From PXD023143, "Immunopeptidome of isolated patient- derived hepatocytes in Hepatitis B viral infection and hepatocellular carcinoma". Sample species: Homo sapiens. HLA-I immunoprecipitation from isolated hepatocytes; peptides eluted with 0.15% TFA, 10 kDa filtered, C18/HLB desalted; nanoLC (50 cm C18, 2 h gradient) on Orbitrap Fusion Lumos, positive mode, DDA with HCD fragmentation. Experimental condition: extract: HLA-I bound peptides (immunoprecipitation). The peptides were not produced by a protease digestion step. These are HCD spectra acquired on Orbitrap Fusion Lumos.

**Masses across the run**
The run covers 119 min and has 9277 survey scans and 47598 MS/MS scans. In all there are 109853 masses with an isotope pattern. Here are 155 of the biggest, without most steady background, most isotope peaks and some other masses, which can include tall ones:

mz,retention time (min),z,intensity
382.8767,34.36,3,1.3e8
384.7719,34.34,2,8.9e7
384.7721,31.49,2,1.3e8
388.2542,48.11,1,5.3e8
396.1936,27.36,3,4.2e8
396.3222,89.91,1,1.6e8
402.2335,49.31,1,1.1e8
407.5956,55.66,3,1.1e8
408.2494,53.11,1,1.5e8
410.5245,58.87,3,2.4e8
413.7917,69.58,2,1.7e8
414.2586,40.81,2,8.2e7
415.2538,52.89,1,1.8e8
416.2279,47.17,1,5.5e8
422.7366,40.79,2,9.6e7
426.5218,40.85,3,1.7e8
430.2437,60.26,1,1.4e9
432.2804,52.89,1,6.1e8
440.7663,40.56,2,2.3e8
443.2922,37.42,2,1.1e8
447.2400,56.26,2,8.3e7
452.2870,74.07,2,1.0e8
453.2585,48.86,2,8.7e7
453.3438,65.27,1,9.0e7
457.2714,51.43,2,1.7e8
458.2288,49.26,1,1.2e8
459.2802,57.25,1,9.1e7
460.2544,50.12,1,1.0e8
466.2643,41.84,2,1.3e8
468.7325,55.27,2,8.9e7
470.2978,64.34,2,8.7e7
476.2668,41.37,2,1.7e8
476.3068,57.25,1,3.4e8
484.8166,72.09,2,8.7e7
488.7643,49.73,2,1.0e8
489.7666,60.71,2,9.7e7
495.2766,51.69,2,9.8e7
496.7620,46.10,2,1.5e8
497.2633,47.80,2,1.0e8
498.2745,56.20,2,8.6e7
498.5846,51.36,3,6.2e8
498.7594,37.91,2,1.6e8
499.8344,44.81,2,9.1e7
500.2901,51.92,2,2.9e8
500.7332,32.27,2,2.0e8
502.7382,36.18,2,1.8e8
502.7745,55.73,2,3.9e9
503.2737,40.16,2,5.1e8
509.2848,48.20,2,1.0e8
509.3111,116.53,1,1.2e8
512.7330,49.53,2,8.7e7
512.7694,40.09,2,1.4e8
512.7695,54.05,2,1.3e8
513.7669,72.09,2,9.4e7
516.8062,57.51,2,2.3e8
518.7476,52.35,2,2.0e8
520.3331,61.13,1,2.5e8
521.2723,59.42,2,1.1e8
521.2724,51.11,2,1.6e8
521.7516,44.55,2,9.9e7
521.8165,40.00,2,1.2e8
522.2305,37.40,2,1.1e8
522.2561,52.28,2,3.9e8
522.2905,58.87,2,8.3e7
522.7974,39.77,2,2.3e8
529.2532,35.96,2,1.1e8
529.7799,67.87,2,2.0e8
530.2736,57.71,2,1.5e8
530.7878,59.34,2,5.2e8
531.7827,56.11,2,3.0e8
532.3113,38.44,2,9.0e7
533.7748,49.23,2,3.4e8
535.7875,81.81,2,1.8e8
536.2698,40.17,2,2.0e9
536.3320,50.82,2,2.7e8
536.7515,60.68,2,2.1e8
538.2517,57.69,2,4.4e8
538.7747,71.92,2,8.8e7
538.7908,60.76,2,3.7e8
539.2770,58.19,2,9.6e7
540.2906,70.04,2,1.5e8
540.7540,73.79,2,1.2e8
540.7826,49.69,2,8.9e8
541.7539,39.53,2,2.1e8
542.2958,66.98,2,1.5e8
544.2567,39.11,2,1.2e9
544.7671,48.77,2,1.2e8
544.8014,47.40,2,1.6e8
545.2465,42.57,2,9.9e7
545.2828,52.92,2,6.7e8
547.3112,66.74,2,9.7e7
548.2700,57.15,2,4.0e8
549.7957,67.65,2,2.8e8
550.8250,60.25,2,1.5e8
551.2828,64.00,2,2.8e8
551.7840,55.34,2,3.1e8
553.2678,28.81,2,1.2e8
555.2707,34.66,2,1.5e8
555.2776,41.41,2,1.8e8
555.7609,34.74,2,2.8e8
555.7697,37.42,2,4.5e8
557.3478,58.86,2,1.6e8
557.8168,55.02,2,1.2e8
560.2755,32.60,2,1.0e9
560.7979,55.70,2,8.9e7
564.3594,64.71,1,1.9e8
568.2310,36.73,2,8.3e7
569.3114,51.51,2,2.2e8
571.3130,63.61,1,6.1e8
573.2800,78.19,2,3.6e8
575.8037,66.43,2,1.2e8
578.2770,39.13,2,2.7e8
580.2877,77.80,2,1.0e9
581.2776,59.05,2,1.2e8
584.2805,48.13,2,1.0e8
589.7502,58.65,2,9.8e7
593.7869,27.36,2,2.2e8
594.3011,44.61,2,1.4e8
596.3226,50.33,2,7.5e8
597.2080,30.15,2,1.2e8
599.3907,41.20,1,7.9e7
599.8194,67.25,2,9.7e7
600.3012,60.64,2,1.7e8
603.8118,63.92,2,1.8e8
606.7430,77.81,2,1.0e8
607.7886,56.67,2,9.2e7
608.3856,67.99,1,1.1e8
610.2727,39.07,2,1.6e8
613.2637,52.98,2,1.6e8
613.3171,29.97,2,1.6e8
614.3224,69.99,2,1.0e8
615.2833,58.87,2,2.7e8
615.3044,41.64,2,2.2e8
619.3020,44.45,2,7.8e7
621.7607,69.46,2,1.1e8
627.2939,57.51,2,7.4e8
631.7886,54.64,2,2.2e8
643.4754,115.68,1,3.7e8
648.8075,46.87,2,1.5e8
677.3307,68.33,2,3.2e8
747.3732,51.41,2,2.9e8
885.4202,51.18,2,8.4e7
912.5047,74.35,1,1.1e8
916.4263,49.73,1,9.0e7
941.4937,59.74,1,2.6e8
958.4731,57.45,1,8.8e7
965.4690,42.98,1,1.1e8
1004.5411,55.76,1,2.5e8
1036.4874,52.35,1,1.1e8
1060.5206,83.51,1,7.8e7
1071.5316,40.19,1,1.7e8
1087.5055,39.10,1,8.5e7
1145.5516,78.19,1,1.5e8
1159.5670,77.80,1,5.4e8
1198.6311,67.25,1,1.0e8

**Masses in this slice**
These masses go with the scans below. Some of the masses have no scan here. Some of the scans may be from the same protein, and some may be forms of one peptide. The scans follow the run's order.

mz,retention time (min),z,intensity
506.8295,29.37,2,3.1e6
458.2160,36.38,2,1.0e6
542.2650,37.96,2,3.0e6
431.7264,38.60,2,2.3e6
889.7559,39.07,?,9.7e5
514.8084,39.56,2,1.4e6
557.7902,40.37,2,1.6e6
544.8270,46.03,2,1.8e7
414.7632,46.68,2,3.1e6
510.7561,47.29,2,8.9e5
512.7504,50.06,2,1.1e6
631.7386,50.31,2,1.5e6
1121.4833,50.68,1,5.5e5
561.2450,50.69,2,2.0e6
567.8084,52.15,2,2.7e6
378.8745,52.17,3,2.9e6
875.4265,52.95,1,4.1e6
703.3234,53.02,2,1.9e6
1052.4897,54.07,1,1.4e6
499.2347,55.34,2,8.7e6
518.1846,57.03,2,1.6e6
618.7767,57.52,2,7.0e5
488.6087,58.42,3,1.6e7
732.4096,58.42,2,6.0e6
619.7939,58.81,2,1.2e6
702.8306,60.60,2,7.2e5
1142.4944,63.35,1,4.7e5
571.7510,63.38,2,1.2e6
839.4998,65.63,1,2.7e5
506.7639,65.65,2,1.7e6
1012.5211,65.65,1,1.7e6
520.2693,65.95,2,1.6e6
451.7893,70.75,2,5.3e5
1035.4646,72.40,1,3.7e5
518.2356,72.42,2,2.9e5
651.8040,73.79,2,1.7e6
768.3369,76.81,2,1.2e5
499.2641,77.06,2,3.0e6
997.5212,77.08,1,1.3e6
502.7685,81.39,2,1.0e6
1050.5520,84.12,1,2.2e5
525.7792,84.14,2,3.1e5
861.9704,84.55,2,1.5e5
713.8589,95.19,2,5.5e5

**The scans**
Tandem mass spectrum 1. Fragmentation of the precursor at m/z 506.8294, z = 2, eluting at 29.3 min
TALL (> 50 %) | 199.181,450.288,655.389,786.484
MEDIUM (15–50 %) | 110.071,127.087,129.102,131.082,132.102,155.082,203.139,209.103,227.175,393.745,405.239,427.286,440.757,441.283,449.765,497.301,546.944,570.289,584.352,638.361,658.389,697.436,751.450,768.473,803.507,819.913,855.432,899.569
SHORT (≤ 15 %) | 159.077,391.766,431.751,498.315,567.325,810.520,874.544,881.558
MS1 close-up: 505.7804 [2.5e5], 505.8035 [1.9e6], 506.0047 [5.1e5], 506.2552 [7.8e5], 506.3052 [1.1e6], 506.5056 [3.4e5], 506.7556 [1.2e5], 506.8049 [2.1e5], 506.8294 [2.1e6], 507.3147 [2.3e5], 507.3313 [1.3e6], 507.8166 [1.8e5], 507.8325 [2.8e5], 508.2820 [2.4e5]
Peptide call: ILKKQQAAL
Probability correct: 0.95
Fragment ions: y_1 132.102, a_2 199.181, y_2 203.139, b_2 227.175, y_7++ 393.745, b_8++ 441.283, y_8++ 450.288, parent-NH3++ 498.315, y_6 658.389, y_7 786.484, b_7 810.520, b_8 881.558, y_8 899.569

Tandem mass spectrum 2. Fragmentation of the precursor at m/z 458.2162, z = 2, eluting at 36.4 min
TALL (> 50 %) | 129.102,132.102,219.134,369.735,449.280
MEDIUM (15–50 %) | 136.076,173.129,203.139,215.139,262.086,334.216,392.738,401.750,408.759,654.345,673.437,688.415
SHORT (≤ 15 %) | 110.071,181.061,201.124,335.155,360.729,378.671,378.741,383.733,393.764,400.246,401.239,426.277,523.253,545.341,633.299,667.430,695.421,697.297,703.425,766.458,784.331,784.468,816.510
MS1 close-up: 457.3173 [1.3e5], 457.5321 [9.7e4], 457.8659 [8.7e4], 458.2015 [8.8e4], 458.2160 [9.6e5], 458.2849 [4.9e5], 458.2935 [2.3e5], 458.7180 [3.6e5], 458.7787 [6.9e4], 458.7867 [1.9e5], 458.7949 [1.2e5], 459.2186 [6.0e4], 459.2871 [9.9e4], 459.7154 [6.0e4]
Peptide call: NM[Oxidation]KGSYSL
Probability correct: 0.90
Fragment ions: y_1 132.102, imm. Y 136.076, y_2-H2O 201.124, y_2 219.134, b_2 262.086, b_6-CH4SO 633.299, y_6 654.345, b_6 697.297, b_7 784.331

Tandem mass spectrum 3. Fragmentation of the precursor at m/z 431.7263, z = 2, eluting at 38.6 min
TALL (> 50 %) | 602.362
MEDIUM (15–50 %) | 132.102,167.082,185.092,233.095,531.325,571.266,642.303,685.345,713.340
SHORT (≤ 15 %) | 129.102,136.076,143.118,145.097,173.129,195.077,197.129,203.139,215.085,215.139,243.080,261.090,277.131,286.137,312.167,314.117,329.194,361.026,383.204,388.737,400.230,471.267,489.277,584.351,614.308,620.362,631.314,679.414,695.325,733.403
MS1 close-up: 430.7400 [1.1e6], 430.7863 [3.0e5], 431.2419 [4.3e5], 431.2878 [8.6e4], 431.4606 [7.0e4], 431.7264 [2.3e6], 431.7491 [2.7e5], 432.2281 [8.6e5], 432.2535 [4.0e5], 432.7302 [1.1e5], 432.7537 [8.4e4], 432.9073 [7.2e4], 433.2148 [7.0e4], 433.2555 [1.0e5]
Peptide call: EMATRAAL
Probability correct: 0.99
Fragment ions: y_1 132.102, y_2 203.139, a_2 233.095, b_2-H2O 243.080, b_2 261.090, b_5-H2O++ 286.137, b_3-H2O 314.117, internal ATR 329.194, internal ATRA 400.230, y_5 531.325, b_5-H2O 571.266, y_6-H2O 584.351, y_6 602.362, b_6-H2O 642.303, b_7-H2O 713.340, y_7 733.403

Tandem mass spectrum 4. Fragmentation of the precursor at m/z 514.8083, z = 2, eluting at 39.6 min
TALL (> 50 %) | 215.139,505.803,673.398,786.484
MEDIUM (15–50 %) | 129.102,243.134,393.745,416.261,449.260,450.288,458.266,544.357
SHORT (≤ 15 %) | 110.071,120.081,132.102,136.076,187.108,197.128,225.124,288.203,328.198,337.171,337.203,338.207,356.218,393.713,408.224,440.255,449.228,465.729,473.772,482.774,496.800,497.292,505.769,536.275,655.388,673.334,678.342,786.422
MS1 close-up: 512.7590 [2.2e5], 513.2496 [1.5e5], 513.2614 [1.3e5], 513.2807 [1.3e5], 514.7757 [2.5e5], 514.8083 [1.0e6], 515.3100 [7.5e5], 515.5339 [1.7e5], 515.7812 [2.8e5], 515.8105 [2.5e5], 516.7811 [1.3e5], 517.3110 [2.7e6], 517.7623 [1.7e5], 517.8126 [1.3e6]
Peptide call: ELLEKQRL
Probability correct: 0.98
Fragment ions: y_1 132.102, a_2 215.139, b_2-H2O 225.124, b_2 243.134, y_2 288.203, y_5-H2O++ 328.198, y_5++ 337.203, b_3-H2O 338.207, b_3 356.218, y_6++ 393.745, y_3 416.261, b_7-H2O++ 440.255, b_7++ 449.260, y_7++ 450.288, parent-H2O++ 505.803, y_4 544.357, y_5-H2O 655.388, y_5 673.398, y_6 786.484

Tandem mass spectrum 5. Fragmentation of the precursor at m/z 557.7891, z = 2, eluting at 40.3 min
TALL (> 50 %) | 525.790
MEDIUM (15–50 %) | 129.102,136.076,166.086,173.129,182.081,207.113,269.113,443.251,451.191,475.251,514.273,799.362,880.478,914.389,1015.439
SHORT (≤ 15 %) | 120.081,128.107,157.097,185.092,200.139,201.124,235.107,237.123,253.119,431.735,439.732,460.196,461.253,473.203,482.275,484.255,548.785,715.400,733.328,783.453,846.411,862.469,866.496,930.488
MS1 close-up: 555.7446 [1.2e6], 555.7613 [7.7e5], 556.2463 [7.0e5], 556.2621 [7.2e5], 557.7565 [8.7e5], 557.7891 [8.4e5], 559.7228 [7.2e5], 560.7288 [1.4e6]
Peptide call: SPM[Oxidation]VRKYAF
Probability correct: 0.99
Fragment ions: imm. F 120.081, imm. Y 136.076, a_2 157.097, y_1 166.086, b_2 185.092, y_2 237.123, b_7++ 439.732, b_8++ 475.251, y_8-CH4SO++ 482.275, y_8++ 514.273, parent-CH4SO++ 525.790, parent-H2O++ 548.785, b_6 715.400, y_6 783.453, y_7 930.488

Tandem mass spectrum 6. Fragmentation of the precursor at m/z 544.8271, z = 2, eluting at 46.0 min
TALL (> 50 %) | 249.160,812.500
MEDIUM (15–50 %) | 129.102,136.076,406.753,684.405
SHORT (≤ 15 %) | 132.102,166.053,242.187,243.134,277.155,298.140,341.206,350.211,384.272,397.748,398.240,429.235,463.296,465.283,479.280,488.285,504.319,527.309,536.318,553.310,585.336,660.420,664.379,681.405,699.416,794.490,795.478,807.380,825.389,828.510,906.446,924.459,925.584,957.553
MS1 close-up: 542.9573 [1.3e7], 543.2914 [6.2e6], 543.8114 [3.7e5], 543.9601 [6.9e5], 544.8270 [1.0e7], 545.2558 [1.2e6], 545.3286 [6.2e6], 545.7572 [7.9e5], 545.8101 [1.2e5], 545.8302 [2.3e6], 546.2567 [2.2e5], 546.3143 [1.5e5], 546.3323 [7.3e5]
Peptide call: YIKVRPAEL
Probability correct: 0.99
Fragment ions: y_1 132.102, imm. Y 136.076, internal IK 242.187, y_2-H2O 243.134, a_2 249.160, b_2 277.155, internal PAE 298.140, internal KVR 384.272, y_7-H2O++ 397.748, y_7-NH3++ 398.240, y_7++ 406.753, y_4 429.235, y_8++ 463.296, b_8++ 479.280, b_4 504.319, parent-NH3++ 536.318, y_5 585.336, b_5 660.420, y_6 684.405, y_7-H2O 794.490, y_7-NH3 795.478, y_7 812.500, b_7 828.510, y_8 925.584, b_8 957.553

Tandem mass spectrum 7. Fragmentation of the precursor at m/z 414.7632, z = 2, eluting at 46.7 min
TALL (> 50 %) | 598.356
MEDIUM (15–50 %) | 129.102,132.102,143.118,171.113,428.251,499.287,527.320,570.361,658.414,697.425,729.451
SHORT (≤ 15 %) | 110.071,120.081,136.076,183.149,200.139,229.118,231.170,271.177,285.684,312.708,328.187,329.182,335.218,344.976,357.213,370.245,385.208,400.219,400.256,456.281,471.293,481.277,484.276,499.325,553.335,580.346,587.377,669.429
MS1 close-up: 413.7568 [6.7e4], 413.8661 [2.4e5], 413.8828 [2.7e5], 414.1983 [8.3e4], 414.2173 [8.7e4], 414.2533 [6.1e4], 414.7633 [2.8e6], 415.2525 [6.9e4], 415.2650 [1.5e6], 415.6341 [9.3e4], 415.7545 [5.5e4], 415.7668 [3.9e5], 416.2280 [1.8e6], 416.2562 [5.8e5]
Peptide call: VAAKEVVL
Probability correct: 0.99
Fragment ions: y_1 132.102, a_2 143.118, b_2 171.113, internal AK 200.139, internal EV 229.118, y_2 231.170, internal AAK 271.177, internal EVV 328.187, internal AKE 329.182, internal KEV 357.213, b_4 370.245, internal AAKE 400.219, internal AKEV 428.251, internal KEVV 456.281, a_5 471.293, b_5-H2O 481.277, b_5 499.287, a_6 570.361, b_6-H2O 580.346, y_5 587.377, b_6 598.356, y_6 658.414, a_7 669.429, b_7 697.425, y_7 729.451

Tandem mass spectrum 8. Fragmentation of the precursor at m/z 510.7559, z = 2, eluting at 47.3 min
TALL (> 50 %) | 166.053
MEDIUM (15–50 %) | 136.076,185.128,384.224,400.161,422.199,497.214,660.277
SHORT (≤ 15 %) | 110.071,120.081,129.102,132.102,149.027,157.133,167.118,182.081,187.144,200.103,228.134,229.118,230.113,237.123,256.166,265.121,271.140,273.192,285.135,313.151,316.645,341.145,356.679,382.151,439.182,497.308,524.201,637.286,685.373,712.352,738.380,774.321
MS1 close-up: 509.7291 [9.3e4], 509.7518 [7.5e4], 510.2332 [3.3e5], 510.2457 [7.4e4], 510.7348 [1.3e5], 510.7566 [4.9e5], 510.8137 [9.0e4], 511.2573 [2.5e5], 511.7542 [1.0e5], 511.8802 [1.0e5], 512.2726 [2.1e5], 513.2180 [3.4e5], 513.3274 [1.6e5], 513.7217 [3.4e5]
Peptide call: IAAQIGDSVM[Oxidation]
Probability correct: 0.99
Fragment ions: a_2 157.133, y_1 166.053, b_2-H2O 167.118, b_2 185.128, b_3 256.166, y_2 265.121, internal AAQ 271.140, b_4 384.224, b_5 497.308, y_5 524.201, y_6 637.286, b_8-H2O 738.380

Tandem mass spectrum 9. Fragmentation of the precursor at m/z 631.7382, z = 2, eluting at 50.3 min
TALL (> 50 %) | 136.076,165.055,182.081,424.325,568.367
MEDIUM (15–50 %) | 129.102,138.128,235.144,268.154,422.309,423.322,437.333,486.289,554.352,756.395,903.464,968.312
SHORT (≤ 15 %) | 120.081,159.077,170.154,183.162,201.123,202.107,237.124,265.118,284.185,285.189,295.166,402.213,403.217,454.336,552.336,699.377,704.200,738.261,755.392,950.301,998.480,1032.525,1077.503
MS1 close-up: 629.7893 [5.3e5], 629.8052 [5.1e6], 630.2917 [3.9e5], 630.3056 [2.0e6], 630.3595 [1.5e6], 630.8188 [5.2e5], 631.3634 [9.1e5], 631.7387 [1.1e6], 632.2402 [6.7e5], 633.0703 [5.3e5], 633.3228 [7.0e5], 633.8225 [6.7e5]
Peptide call: YTEDNDDDLY
Probability correct: 0.90
Fragment ions: imm. Y 136.076, y_1 182.081, a_2 237.124, b_2 265.118, y_2 295.166, b_6 738.261, b_8-H2O 950.301, b_8 968.312

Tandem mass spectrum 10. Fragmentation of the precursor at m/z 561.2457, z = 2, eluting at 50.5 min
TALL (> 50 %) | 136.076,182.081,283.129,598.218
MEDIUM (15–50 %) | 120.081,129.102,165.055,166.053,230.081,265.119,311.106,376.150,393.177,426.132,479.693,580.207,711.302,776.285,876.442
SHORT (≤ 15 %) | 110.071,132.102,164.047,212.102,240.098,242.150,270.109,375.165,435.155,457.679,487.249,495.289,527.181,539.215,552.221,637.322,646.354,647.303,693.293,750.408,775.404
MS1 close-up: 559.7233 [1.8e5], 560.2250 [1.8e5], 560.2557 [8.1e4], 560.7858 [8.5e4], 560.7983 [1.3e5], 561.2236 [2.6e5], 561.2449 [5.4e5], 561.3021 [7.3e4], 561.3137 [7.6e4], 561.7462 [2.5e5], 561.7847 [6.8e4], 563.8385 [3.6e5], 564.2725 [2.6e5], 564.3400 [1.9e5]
Peptide call: YM[Oxidation]DTAIQTY
Probability correct: 0.99
Fragment ions: imm. Y 136.076, y_1 182.081, internal IQ 242.150, y_2-H2O 265.119, y_2 283.129, b_2 311.106, y_3-H2O 393.177, b_3 426.132, internal M[Oxidation]DTA 435.155, b_4 527.181, b_5-H2O 580.207, b_5 598.218, b_6-CH4SO 647.303, b_6-H2O 693.293, b_6 711.302

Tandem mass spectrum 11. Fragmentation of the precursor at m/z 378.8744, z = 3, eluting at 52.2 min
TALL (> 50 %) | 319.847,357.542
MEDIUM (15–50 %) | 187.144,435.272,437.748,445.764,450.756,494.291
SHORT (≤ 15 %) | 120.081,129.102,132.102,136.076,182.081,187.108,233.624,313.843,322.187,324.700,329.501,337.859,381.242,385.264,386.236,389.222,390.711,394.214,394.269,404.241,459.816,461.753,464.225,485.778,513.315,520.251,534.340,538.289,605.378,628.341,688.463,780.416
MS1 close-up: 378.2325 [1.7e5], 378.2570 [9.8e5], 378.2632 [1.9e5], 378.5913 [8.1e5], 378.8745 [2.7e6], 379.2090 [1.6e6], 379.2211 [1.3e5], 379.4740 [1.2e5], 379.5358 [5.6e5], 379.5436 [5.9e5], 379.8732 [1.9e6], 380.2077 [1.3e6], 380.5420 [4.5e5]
Peptide call: M[Oxidation]PERAVFRL
Probability correct: 0.99
Fragment ions: imm. F 120.081, y_1 132.102, parent-CH4SO+++ 357.542, y_6++ 381.242, y_3 435.272, y_7++ 445.764, y_8-NH3++ 485.778, y_8++ 494.291, y_4 534.340, y_5 605.378

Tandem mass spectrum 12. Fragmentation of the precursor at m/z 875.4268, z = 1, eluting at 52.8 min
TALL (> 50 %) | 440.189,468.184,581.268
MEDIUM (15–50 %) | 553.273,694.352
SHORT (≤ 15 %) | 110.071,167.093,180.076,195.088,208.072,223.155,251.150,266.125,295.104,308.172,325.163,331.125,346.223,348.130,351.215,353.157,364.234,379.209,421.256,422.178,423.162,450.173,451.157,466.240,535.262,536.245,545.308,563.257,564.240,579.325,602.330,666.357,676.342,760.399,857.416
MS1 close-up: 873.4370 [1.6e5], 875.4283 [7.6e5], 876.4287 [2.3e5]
Peptide call: DSAGHILY
Probability correct: 0.99
Fragment ions: imm. H 110.071, internal GH-CO 167.093, internal GH 195.088, internal HI-CO 223.155, internal HI 251.150, internal AGH 266.125, internal GHI 308.172, b_4 331.125, internal SAGH 353.157, internal HIL 364.234, internal AGHI 379.209, internal GHIL 421.256, a_5 440.189, b_5-H2O 450.173, b_5 468.184, y_4 545.308, a_6 553.273, b_6-H2O 563.257, b_6 581.268, y_5 602.330, a_7 666.357, b_7-H2O 676.342, b_7 694.352, y_7 760.399, parent-H2O 857.416

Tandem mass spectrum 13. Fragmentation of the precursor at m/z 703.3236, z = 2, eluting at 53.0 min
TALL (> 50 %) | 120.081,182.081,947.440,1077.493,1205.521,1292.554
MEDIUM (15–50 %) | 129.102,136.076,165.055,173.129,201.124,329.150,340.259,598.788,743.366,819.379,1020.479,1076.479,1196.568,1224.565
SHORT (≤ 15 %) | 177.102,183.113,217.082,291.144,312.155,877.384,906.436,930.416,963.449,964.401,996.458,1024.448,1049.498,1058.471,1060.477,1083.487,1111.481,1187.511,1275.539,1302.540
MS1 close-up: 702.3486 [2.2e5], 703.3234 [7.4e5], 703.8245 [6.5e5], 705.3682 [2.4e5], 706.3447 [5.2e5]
Peptide call: LSEEQRYGGGFY
Probability correct: 0.99
Fragment ions: imm. F 120.081, imm. Y 136.076, a_2 173.129, y_1 182.081, b_2-H2O 183.113, b_2 201.124, internal SE 217.082, b_3-H2O 312.155, y_2 329.150, b_6 743.366, y_7 819.379, b_7 906.436, y_8-NH3 930.416, y_8 947.440, b_8 963.449, b_9 1020.479, a_10 1049.498, y_9-H2O 1058.471, b_10-NH3 1060.477, y_9 1076.479, b_10 1077.493, y_10-H2O 1187.511, a_11 1196.568, y_10 1205.521, b_11 1224.565, y_11-NH3 1275.539, y_11 1292.554

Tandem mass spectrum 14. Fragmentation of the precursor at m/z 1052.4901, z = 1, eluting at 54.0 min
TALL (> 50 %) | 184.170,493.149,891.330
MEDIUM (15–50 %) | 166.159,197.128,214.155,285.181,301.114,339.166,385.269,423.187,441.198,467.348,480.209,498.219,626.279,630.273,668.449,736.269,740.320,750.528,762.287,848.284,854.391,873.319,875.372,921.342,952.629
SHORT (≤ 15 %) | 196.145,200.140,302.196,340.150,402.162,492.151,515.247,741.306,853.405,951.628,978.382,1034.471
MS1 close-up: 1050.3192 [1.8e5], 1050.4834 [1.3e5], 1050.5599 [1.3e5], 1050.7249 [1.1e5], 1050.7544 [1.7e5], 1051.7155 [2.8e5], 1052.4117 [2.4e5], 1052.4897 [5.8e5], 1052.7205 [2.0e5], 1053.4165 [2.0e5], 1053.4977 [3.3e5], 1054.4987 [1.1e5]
Peptide call: QIDTGENLY
Probability correct: 0.60
Fragment ions: a_2 214.155, b_4-NH3 441.198, b_5-NH3 498.219, b_5 515.247, b_6-H2O 626.279, b_7-H2O 740.320, b_7-NH3 741.306, b_8-H2O 853.405, b_8-NH3 854.391, parent-H2O 1034.471

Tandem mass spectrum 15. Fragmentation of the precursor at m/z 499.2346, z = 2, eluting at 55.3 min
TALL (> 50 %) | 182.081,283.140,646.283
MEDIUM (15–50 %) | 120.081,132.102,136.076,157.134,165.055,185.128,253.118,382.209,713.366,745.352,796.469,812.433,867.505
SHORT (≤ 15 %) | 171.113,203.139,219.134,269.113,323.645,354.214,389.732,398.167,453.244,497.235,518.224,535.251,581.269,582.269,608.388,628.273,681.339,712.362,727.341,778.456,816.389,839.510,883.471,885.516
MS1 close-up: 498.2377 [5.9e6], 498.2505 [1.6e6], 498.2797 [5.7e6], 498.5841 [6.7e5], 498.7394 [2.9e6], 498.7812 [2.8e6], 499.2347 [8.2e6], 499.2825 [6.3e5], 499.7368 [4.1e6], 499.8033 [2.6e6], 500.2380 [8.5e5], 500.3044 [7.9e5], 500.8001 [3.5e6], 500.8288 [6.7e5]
Peptide call: FTDPGQVAY
Probability correct: 0.99
Fragment ions: imm. F 120.081, imm. Y 136.076, internal VA 171.113, y_1 182.081, y_2 253.118, internal PGQ 283.140, internal PGQV 382.209, internal DPGQ 398.167, internal PGQVA 453.244, b_5 518.224, b_6-H2O 628.273, b_6 646.283, b_7-H2O 727.341, b_7 745.352, b_8 816.389

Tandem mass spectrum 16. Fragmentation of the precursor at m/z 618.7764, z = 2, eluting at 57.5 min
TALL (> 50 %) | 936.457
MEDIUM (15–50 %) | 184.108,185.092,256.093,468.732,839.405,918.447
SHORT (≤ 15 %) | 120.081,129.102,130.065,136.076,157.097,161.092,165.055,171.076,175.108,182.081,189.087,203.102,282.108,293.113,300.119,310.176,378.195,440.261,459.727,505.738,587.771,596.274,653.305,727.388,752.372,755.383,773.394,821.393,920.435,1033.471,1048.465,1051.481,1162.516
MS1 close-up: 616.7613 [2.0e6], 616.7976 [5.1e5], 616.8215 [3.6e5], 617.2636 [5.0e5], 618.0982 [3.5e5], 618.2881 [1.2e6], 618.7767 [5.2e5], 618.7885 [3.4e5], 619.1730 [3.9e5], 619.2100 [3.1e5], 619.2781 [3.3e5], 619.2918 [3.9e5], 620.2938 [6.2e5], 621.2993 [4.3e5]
Peptide call: STESM[Oxidation]DFLKY
Probability correct: 0.90
Fragment ions: imm. F 120.081, imm. Y 136.076, a_2 161.092, b_2-H2O 171.076, y_1 182.081, b_2 189.087, b_3-H2O 300.119, y_2 310.176, y_8 1048.465

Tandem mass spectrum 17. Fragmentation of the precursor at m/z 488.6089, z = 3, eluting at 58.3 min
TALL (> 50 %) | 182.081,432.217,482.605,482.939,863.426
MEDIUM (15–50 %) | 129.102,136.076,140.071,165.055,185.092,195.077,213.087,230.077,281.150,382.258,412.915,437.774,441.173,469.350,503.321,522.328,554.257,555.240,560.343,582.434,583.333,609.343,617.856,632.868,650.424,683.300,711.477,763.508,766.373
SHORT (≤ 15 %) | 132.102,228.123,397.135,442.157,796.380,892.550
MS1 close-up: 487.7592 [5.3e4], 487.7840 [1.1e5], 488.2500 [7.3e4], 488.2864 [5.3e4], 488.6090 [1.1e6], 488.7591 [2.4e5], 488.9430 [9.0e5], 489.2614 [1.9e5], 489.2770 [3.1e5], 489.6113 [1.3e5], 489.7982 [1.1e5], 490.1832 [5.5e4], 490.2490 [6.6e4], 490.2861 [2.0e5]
Peptide call: QTDNLELKKLVY
Probability correct: 0.99
Fragment ions: imm. Y 136.076, y_1 182.081, b_2-NH3 213.087, internal DN 230.077, y_2 281.150, y_6++ 382.258, y_7-H2O++ 437.774, b_4-H2O 441.173, b_4-NH3 442.157, internal KKLV 469.350, parent-H2O+++ 482.605, parent-H2O+++ M+1 482.939, y_8++ 503.321, y_4 522.328, b_5-H2O 554.257, b_5-NH3 555.240, y_9++ 560.343, b_10-H2O++ 583.333, y_10-NH3++ 609.343, y_10++ 617.856, b_11-H2O++ 632.868, y_5 650.424, b_6-H2O 683.300, y_6 763.508, b_7-H2O 796.380, y_7 892.550

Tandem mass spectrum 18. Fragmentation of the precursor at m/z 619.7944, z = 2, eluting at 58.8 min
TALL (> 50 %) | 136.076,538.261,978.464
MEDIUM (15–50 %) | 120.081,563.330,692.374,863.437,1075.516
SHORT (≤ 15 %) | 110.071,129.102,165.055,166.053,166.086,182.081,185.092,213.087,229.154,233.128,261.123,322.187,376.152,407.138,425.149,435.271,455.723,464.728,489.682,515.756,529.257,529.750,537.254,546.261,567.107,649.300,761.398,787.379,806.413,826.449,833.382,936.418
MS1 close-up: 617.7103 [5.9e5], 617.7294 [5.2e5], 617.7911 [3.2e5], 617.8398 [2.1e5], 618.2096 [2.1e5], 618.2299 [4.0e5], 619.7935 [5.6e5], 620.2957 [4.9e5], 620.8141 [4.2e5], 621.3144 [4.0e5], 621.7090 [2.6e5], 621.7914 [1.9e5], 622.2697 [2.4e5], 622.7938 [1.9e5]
Peptide call: YPDGNEGAIRF
Probability correct: 0.99
Fragment ions: imm. F 120.081, imm. Y 136.076, y_1 166.086, internal PD-CO 185.092, internal PD 213.087, a_2 233.128, b_2 261.123, y_2 322.187, b_3 376.152, y_3 435.271, y_10-H2O++ 529.257, y_10-NH3++ 529.750, b_10++ 537.254, y_10++ 538.261, y_5 563.330, y_6 692.374, y_7 806.413, y_8 863.437, y_9 978.464, y_10 1075.516

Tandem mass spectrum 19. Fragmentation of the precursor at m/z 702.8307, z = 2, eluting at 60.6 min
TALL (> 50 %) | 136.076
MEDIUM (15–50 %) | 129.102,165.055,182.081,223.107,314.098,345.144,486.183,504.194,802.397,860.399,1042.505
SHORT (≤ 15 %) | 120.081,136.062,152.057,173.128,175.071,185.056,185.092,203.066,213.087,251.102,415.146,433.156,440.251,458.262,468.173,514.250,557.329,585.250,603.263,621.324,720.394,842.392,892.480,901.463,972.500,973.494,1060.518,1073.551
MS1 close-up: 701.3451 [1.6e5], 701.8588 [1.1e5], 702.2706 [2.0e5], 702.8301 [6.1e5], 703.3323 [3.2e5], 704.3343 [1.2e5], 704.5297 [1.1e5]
Peptide call: DSETAVKELSYY
Probability correct: 0.99
Fragment ions: imm. Y 136.076, a_2 175.071, y_1 182.081, b_2-H2O 185.056, b_2 203.066, internal SY-CO 223.107, internal SY 251.102, b_3-H2O 314.098, y_2 345.144, b_4-H2O 415.146, b_4 433.156, internal KELS 458.262, b_5-H2O 486.183, b_5 504.194, b_6-H2O 585.250, b_6 603.263, y_6 802.397, b_8-H2O 842.392, b_8 860.399, y_7 901.463, y_8 972.500, b_10-H2O 1042.505, b_10 1060.518, y_9 1073.551

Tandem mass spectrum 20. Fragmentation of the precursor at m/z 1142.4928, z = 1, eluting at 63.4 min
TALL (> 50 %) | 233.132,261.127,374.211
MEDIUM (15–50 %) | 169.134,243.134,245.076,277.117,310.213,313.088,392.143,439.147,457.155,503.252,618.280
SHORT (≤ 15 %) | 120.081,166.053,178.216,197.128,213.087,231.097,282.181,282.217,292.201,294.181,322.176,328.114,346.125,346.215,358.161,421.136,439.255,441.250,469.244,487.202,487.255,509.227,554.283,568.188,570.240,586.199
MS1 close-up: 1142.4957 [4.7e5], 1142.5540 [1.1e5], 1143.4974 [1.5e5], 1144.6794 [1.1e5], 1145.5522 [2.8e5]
Peptide call: M[Oxidation]IIEDETEF
Probability correct: 0.99
Fragment ions: imm. F 120.081, b_2-CH4SO 197.128, internal ET-H2O 213.087, internal ET 231.097, a_2 233.132, internal IE 243.134, internal ED 245.076, b_2 261.127, y_2-H2O 277.117, b_3-CH4SO 310.213, internal DET-H2O 328.114, internal DET 346.125, a_3 346.215, internal IED 358.161, b_3 374.211, b_4-CH4SO 439.255, internal IEDE 487.202, b_4 503.252, b_5-CH4SO 554.283, b_5 618.280

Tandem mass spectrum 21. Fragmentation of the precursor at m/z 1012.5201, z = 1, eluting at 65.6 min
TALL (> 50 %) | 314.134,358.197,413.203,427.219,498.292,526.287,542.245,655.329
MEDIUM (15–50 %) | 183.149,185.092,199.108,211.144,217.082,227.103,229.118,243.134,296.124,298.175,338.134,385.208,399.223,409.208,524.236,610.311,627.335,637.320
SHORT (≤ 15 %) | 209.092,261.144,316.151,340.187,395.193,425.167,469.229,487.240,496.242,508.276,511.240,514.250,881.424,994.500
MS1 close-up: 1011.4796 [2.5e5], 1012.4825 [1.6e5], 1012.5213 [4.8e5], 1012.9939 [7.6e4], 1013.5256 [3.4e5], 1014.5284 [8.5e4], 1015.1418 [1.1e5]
Peptide call: LPSEVEPEL
Probability correct: 0.99
Fragment ions: a_2 183.149, internal PS 185.092, internal EP-CO 199.108, internal EP-H2O 209.092, b_2 211.144, internal SE 217.082, internal EP 227.103, internal EV 229.118, y_2-H2O 243.134, y_2 261.144, internal PSE-H2O 296.124, b_3 298.175, internal PSE 314.134, internal SEV 316.151, y_3-H2O 340.187, y_3 358.197, a_4 399.223, b_4-H2O 409.208, internal PSEV 413.203, b_4 427.219, y_4-H2O 469.229, y_4 487.240, a_5 498.292, b_5-H2O 508.276, b_5 526.287, internal PSEVE 542.245, a_6 627.335, b_6-H2O 637.320, b_6 655.329, b_8 881.424, parent-H2O 994.500

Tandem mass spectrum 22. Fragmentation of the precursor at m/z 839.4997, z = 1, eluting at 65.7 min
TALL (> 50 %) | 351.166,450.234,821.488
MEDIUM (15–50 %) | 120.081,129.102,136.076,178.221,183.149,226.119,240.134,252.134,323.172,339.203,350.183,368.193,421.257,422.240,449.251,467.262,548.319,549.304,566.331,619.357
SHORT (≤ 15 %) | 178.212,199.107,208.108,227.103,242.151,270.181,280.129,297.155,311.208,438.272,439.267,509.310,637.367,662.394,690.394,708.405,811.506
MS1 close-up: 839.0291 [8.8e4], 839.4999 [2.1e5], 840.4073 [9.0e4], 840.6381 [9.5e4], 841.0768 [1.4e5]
Peptide call: QPAAVVAAL
Probability correct: 0.99
Fragment ions: b_2 226.119, internal PAA 240.134, internal AAV 242.151, internal AVV 270.181, b_3 297.155, internal PAAV 339.203, b_4-H2O 350.183, b_4-NH3 351.166, b_4 368.193, internal PAAVV 438.272, a_5 439.267, b_5-H2O 449.251, b_5-NH3 450.234, b_5 467.262, internal PAAVVA 509.310, b_6-H2O 548.319, b_6-NH3 549.304, b_6 566.331, b_7-H2O 619.357, b_7 637.367, b_8-H2O 690.394, b_8 708.405, parent-H2O 821.488

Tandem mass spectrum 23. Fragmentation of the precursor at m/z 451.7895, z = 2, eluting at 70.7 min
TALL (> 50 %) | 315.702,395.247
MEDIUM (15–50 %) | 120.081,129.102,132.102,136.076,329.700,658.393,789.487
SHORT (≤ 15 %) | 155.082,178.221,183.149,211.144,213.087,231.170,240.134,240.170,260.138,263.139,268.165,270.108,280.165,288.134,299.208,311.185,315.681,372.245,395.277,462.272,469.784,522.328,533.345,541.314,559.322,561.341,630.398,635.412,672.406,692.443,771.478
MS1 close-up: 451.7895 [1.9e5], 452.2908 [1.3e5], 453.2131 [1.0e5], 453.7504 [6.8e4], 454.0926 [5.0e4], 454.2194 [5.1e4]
Peptide call: IPGIKYVL
Probability correct: 0.95
Fragment ions: y_1 132.102, imm. Y 136.076, internal PG 155.082, a_2 183.149, b_2 211.144, y_2 231.170, a_3 240.170, internal YV 263.139, b_3 268.165, internal GIK 299.208, y_7++ 395.247, internal GIKY 462.272, y_4 522.328, internal PGIKY 559.322, y_5 635.412, internal PGIKYV 658.393, b_6 672.406, b_7 771.478, y_7 789.487

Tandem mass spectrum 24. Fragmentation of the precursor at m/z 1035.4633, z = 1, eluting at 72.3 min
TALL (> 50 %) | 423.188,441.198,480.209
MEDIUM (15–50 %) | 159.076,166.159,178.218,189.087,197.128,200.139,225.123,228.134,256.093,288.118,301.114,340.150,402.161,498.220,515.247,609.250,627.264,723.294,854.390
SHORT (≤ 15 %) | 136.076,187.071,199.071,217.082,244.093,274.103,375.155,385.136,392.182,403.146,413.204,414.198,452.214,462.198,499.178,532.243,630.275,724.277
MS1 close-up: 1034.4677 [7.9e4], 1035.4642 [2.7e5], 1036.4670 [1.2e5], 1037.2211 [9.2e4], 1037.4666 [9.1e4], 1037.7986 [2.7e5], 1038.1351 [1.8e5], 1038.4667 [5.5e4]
Peptide call: [Gln->pyro-Glu]-QIDTGENLY
Probability correct: 0.99
Fragment ions: imm. Y 136.076, internal TG 159.076, internal GE 187.071, internal DT-CO 189.087, a_2 197.128, internal DT-H2O 199.071, internal NL-CO 200.139, internal DT 217.082, b_2 225.123, internal NL 228.134, internal EN 244.093, internal DTG-H2O 256.093, internal DTG 274.103, internal TGE 288.118, internal GEN 301.114, b_3 340.150, internal TGEN 402.161, internal DTGE 403.146, a_4 413.204, internal GENL 414.198, b_4-H2O 423.188, b_4 441.198, b_5-H2O 480.209, b_5 498.220, b_6-H2O 609.250, b_6 627.264, b_7-H2O 723.294, b_7-NH3 724.277, b_8 854.390

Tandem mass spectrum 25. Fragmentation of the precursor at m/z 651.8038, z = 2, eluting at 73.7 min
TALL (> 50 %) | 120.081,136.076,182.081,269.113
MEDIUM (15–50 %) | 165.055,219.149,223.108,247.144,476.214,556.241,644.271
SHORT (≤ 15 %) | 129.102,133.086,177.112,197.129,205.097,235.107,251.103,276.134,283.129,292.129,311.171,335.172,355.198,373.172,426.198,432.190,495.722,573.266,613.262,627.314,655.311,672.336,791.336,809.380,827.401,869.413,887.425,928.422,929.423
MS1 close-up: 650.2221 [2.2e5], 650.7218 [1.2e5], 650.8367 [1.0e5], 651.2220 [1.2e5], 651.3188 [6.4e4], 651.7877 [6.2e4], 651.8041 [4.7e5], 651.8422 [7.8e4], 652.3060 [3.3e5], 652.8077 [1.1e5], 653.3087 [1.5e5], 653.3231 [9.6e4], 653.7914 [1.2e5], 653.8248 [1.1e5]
Peptide call: FVDNPVGTGFSY
Probability correct: 0.99
Fragment ions: imm. F 120.081, imm. Y 136.076, y_1 182.081, internal PV 197.129, internal GF 205.097, a_2 219.149, internal FS 235.107, b_2 247.144, y_2-H2O 251.103, y_2 269.113, internal GFS 292.129, internal NPV 311.171, internal PVGT 355.198, internal VDNP 426.198, b_4 476.214, b_5-NH3 556.241, b_5 573.266, y_6-H2O 613.262, b_6-NH3 655.311, b_6 672.336, y_8-H2O 809.380, y_8 827.401, b_9-H2O 869.413, b_9 887.425

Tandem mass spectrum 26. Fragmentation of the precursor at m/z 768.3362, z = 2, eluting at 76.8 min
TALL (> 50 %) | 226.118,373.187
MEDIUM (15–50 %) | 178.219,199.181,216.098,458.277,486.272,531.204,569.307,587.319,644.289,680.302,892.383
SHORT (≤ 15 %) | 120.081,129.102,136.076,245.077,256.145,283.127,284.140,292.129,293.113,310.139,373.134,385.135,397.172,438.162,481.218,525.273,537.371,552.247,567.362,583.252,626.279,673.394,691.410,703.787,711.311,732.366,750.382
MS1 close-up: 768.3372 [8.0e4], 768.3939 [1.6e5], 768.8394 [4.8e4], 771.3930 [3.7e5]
Peptide call: ASDEQIPDPWSQY
Probability correct: 0.99
Fragment ions: imm. Y 136.076, y_2-H2O 292.129, y_2-NH3 293.113, y_2 310.139, internal DEQ 373.134, b_4-H2O 385.135, y_3 397.172, b_5 531.204, y_4 583.252, b_6-H2O 626.279, b_6 644.289, y_5 680.302, internal PDPWSQ 711.311, y_7 892.383

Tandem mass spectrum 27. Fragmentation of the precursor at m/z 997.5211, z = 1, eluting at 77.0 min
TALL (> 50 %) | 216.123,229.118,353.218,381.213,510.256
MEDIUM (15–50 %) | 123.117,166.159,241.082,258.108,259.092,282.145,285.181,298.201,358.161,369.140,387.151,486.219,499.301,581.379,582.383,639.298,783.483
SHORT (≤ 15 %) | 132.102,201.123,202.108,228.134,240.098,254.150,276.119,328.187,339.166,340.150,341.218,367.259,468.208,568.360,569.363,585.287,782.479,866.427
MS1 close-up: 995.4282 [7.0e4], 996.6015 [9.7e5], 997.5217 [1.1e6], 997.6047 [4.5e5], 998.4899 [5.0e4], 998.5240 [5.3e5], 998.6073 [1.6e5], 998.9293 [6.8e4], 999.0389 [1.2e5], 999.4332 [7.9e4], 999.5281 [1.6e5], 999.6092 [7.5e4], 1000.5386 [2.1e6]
Peptide call: [Gln->pyro-Glu]-QAVVEEQVL
Probability correct: 0.99
Fragment ions: y_1 132.102, a_3 254.150, b_3 282.145, internal VVE 328.187, internal VEE-H2O 340.150, y_3-H2O 341.218, a_4 353.218, internal VEE 358.161, internal EEQ-H2O 369.140, b_4 381.213, internal EEQ 387.151, internal VEEQ 486.219, b_5 510.256, b_6 639.298, b_8 866.427

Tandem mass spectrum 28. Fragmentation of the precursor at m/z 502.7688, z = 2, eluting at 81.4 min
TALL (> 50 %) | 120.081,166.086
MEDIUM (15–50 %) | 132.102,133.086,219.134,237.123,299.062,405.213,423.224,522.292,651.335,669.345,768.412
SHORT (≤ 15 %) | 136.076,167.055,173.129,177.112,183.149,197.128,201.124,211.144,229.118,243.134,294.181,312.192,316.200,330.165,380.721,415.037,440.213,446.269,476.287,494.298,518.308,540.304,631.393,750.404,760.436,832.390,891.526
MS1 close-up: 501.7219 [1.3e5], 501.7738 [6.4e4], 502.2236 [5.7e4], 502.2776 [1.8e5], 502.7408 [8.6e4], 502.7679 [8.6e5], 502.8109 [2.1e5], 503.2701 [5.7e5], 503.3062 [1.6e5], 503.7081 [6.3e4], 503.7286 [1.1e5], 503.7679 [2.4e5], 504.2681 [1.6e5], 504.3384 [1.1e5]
Peptide call: EPITVEVAF
Probability correct: 0.99
Fragment ions: imm. F 120.081, y_1 166.086, internal TV-CO 173.129, internal PI-CO 183.149, internal TV 201.124, internal PI 211.144, internal VE 229.118, y_2 237.123, a_3 312.192, internal TVE 330.165, b_4-H2O 423.224, b_5-H2O 522.292, b_5 540.304, b_6-H2O 651.335, b_6 669.345, b_7-H2O 750.404, b_7 768.412

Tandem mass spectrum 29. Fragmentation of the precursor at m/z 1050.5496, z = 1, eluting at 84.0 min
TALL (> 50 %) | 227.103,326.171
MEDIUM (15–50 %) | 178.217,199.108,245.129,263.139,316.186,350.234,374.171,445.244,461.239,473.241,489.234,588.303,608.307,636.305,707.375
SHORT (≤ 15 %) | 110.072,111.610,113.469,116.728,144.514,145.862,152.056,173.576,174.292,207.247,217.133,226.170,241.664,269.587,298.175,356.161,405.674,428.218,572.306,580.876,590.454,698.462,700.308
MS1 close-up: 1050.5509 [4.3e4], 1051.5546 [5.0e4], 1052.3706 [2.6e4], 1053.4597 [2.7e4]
Peptide call: FPEVYVPTV
Probability correct: 0.99
Fragment ions: a_2 217.133, b_2 245.129, y_3-H2O 298.175, y_3 316.186, internal PEV 326.171, b_3 374.171, a_4 445.244, internal YVPT 461.239, b_4 473.241, internal PEVY 489.234, internal PEVYV 588.303, a_5 608.307, b_5 636.305

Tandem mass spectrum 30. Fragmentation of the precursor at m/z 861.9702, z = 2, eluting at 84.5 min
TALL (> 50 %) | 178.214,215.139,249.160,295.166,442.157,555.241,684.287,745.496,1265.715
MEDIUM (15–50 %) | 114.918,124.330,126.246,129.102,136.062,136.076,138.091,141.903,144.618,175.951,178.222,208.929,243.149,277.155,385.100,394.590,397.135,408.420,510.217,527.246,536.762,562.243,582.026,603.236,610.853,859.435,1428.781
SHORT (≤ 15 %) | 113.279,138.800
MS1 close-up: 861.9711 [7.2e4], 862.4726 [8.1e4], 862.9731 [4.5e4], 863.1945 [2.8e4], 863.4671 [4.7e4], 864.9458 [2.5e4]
Peptide call: [Gln->pyro-Glu]-QTDNLELKKLVYLY
Probability correct: 0.90
Fragment ions: imm. Y 136.076, y_2-H2O 277.155, y_2 295.166, b_4 442.157, a_5 527.246, b_5 555.241, b_6 684.287, b_11 1265.715, b_12 1428.781

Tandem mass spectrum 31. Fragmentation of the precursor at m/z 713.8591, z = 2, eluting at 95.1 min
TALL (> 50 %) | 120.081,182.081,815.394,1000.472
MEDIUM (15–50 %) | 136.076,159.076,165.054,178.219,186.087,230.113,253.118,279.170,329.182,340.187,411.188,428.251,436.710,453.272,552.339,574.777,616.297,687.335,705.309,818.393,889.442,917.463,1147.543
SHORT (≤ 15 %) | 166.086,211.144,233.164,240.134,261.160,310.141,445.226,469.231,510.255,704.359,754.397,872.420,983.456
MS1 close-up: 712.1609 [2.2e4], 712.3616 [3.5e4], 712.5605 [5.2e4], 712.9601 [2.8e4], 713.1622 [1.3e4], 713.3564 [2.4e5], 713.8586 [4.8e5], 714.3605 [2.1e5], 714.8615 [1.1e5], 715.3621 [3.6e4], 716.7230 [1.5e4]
Peptide call: YSDPLELVVTGAY
Probability correct: 0.99
Fragment ions: imm. Y 136.076, y_1 182.081, internal TGA 230.113, y_2 253.118, y_3 310.141, internal VTGA 329.182, internal PLE 340.187, y_4 411.188, internal PLEL 453.272, y_5 510.255, internal PLELV 552.339, b_6 705.309, b_7 818.393, b_8 917.463

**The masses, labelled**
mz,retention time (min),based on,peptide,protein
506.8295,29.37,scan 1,ILKKQQAAL,HDAC7
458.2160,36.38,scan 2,NM[Oxidation]KGSYSL,VCAM1
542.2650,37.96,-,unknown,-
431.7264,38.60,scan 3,EMATRAAL,RHOA
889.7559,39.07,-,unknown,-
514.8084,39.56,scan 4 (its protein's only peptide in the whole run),ELLEKQRL,CCDC93 (rests on one peptide)
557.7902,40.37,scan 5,SPM[Oxidation]VRKYAF,TRAPPC8
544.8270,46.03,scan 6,YIKVRPAEL,EPB41L2
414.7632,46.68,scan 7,VAAKEVVL,AP1B1
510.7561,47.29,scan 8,IAAQIGDSVM[Oxidation],VCAM1
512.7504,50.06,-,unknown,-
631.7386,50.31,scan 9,YTEDNDDDLY,VCP
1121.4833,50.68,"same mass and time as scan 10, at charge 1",YM[Oxidation]DTAIQTY,TRAPPC8
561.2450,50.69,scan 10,YM[Oxidation]DTAIQTY,TRAPPC8
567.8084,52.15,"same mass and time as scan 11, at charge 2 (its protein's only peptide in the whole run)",M[Oxidation]PERAVFRL,MYBBP1A (rests on one peptide)
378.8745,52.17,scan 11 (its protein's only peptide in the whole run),M[Oxidation]PERAVFRL,MYBBP1A (rests on one peptide)
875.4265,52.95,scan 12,DSAGHILY,TMED10
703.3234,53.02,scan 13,LSEEQRYGGGFY,C5
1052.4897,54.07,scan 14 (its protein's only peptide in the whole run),QIDTGENLY (uncertain),"ZNF267, if the peptide is right (rests on one peptide)"
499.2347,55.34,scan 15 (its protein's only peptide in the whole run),FTDPGQVAY,PRDM10 (rests on one peptide)
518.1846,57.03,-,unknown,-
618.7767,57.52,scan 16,STESM[Oxidation]DFLKY,NRDC
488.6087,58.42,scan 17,QTDNLELKKLVY,AP1B1 (or a close relative)
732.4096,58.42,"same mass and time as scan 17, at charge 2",QTDNLELKKLVY,AP1B1 (or a close relative)
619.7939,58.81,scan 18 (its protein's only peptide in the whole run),YPDGNEGAIRF,SMCR8 (rests on one peptide)
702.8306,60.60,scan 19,DSETAVKELSYY,C5
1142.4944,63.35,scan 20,M[Oxidation]IIEDETEF,CMTR1
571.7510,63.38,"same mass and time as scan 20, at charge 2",M[Oxidation]IIEDETEF,CMTR1
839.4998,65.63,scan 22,QPAAVVAAL,SETX
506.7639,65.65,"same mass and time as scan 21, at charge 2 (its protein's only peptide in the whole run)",LPSEVEPEL,C17orf75 (rests on one peptide)
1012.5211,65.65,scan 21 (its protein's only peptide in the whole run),LPSEVEPEL,C17orf75 (rests on one peptide)
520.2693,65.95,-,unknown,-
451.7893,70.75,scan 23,IPGIKYVL,C5
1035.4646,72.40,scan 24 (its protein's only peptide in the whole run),[Gln->pyro-Glu]-QIDTGENLY,ZNF267 (rests on one peptide)
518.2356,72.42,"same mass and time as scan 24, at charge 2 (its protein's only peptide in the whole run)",[Gln->pyro-Glu]-QIDTGENLY,ZNF267 (rests on one peptide)
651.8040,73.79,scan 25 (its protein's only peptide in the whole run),FVDNPVGTGFSY,SCPEP1 (rests on one peptide)
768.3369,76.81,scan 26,ASDEQIPDPWSQY,TRAPPC8
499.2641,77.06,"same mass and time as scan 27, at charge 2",[Gln->pyro-Glu]-QAVVEEQVL,EPB41L2
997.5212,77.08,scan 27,[Gln->pyro-Glu]-QAVVEEQVL,EPB41L2
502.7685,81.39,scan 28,EPITVEVAF,TRAPPC8
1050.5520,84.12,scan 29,FPEVYVPTV,RHOA (or a close relative)
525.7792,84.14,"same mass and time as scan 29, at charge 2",FPEVYVPTV,RHOA (or a close relative)
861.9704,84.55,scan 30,[Gln->pyro-Glu]-QTDNLELKKLVYLY,AP1B1 (or a close relative)
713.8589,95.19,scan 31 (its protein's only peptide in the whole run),YSDPLELVVTGAY,LILRA2 (rests on one peptide)

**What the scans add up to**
- Scans 2 and 8: 2 peptides of Vascular cell adhesion protein 1 (VCAM1, P19320). These scans cover residues 323-332 and 724-731 of its 739 residues.
- Scans 3 and 29: 2 peptides of Transforming protein RhoA (RHOA, P61586). These scans cover residues 30-38 and 172-179 of its 193 residues. 1 of the peptides could also come from a close relative.
- Scans 5, 10, 26 and 28: 4 peptides of Trafficking protein particle complex subunit 8 (TRAPPC8, Q9Y2L5). These scans cover residues 236-248, 484-492, 554-562 and 753-761 of its 1435 residues.
- Scans 6 and 27: 2 peptides of Band 4.1-like protein 2 (EPB41L2, O43491). These scans cover residues 104-112 and 456-464 of its 1005 residues.
- Scans 7, 17 and 30: 3 peptides of AP-1 complex subunit beta-1 (AP1B1, Q10567). These scans cover residues 59-72 and 535-542 of its 949 residues. 2 of the peptides could also come from a close relative.
- Scans 13, 19 and 23: 3 peptides of Complement C5 (C5, P01031). These scans cover residues 302-313, 342-349 and 1274-1285 of its 1676 residues.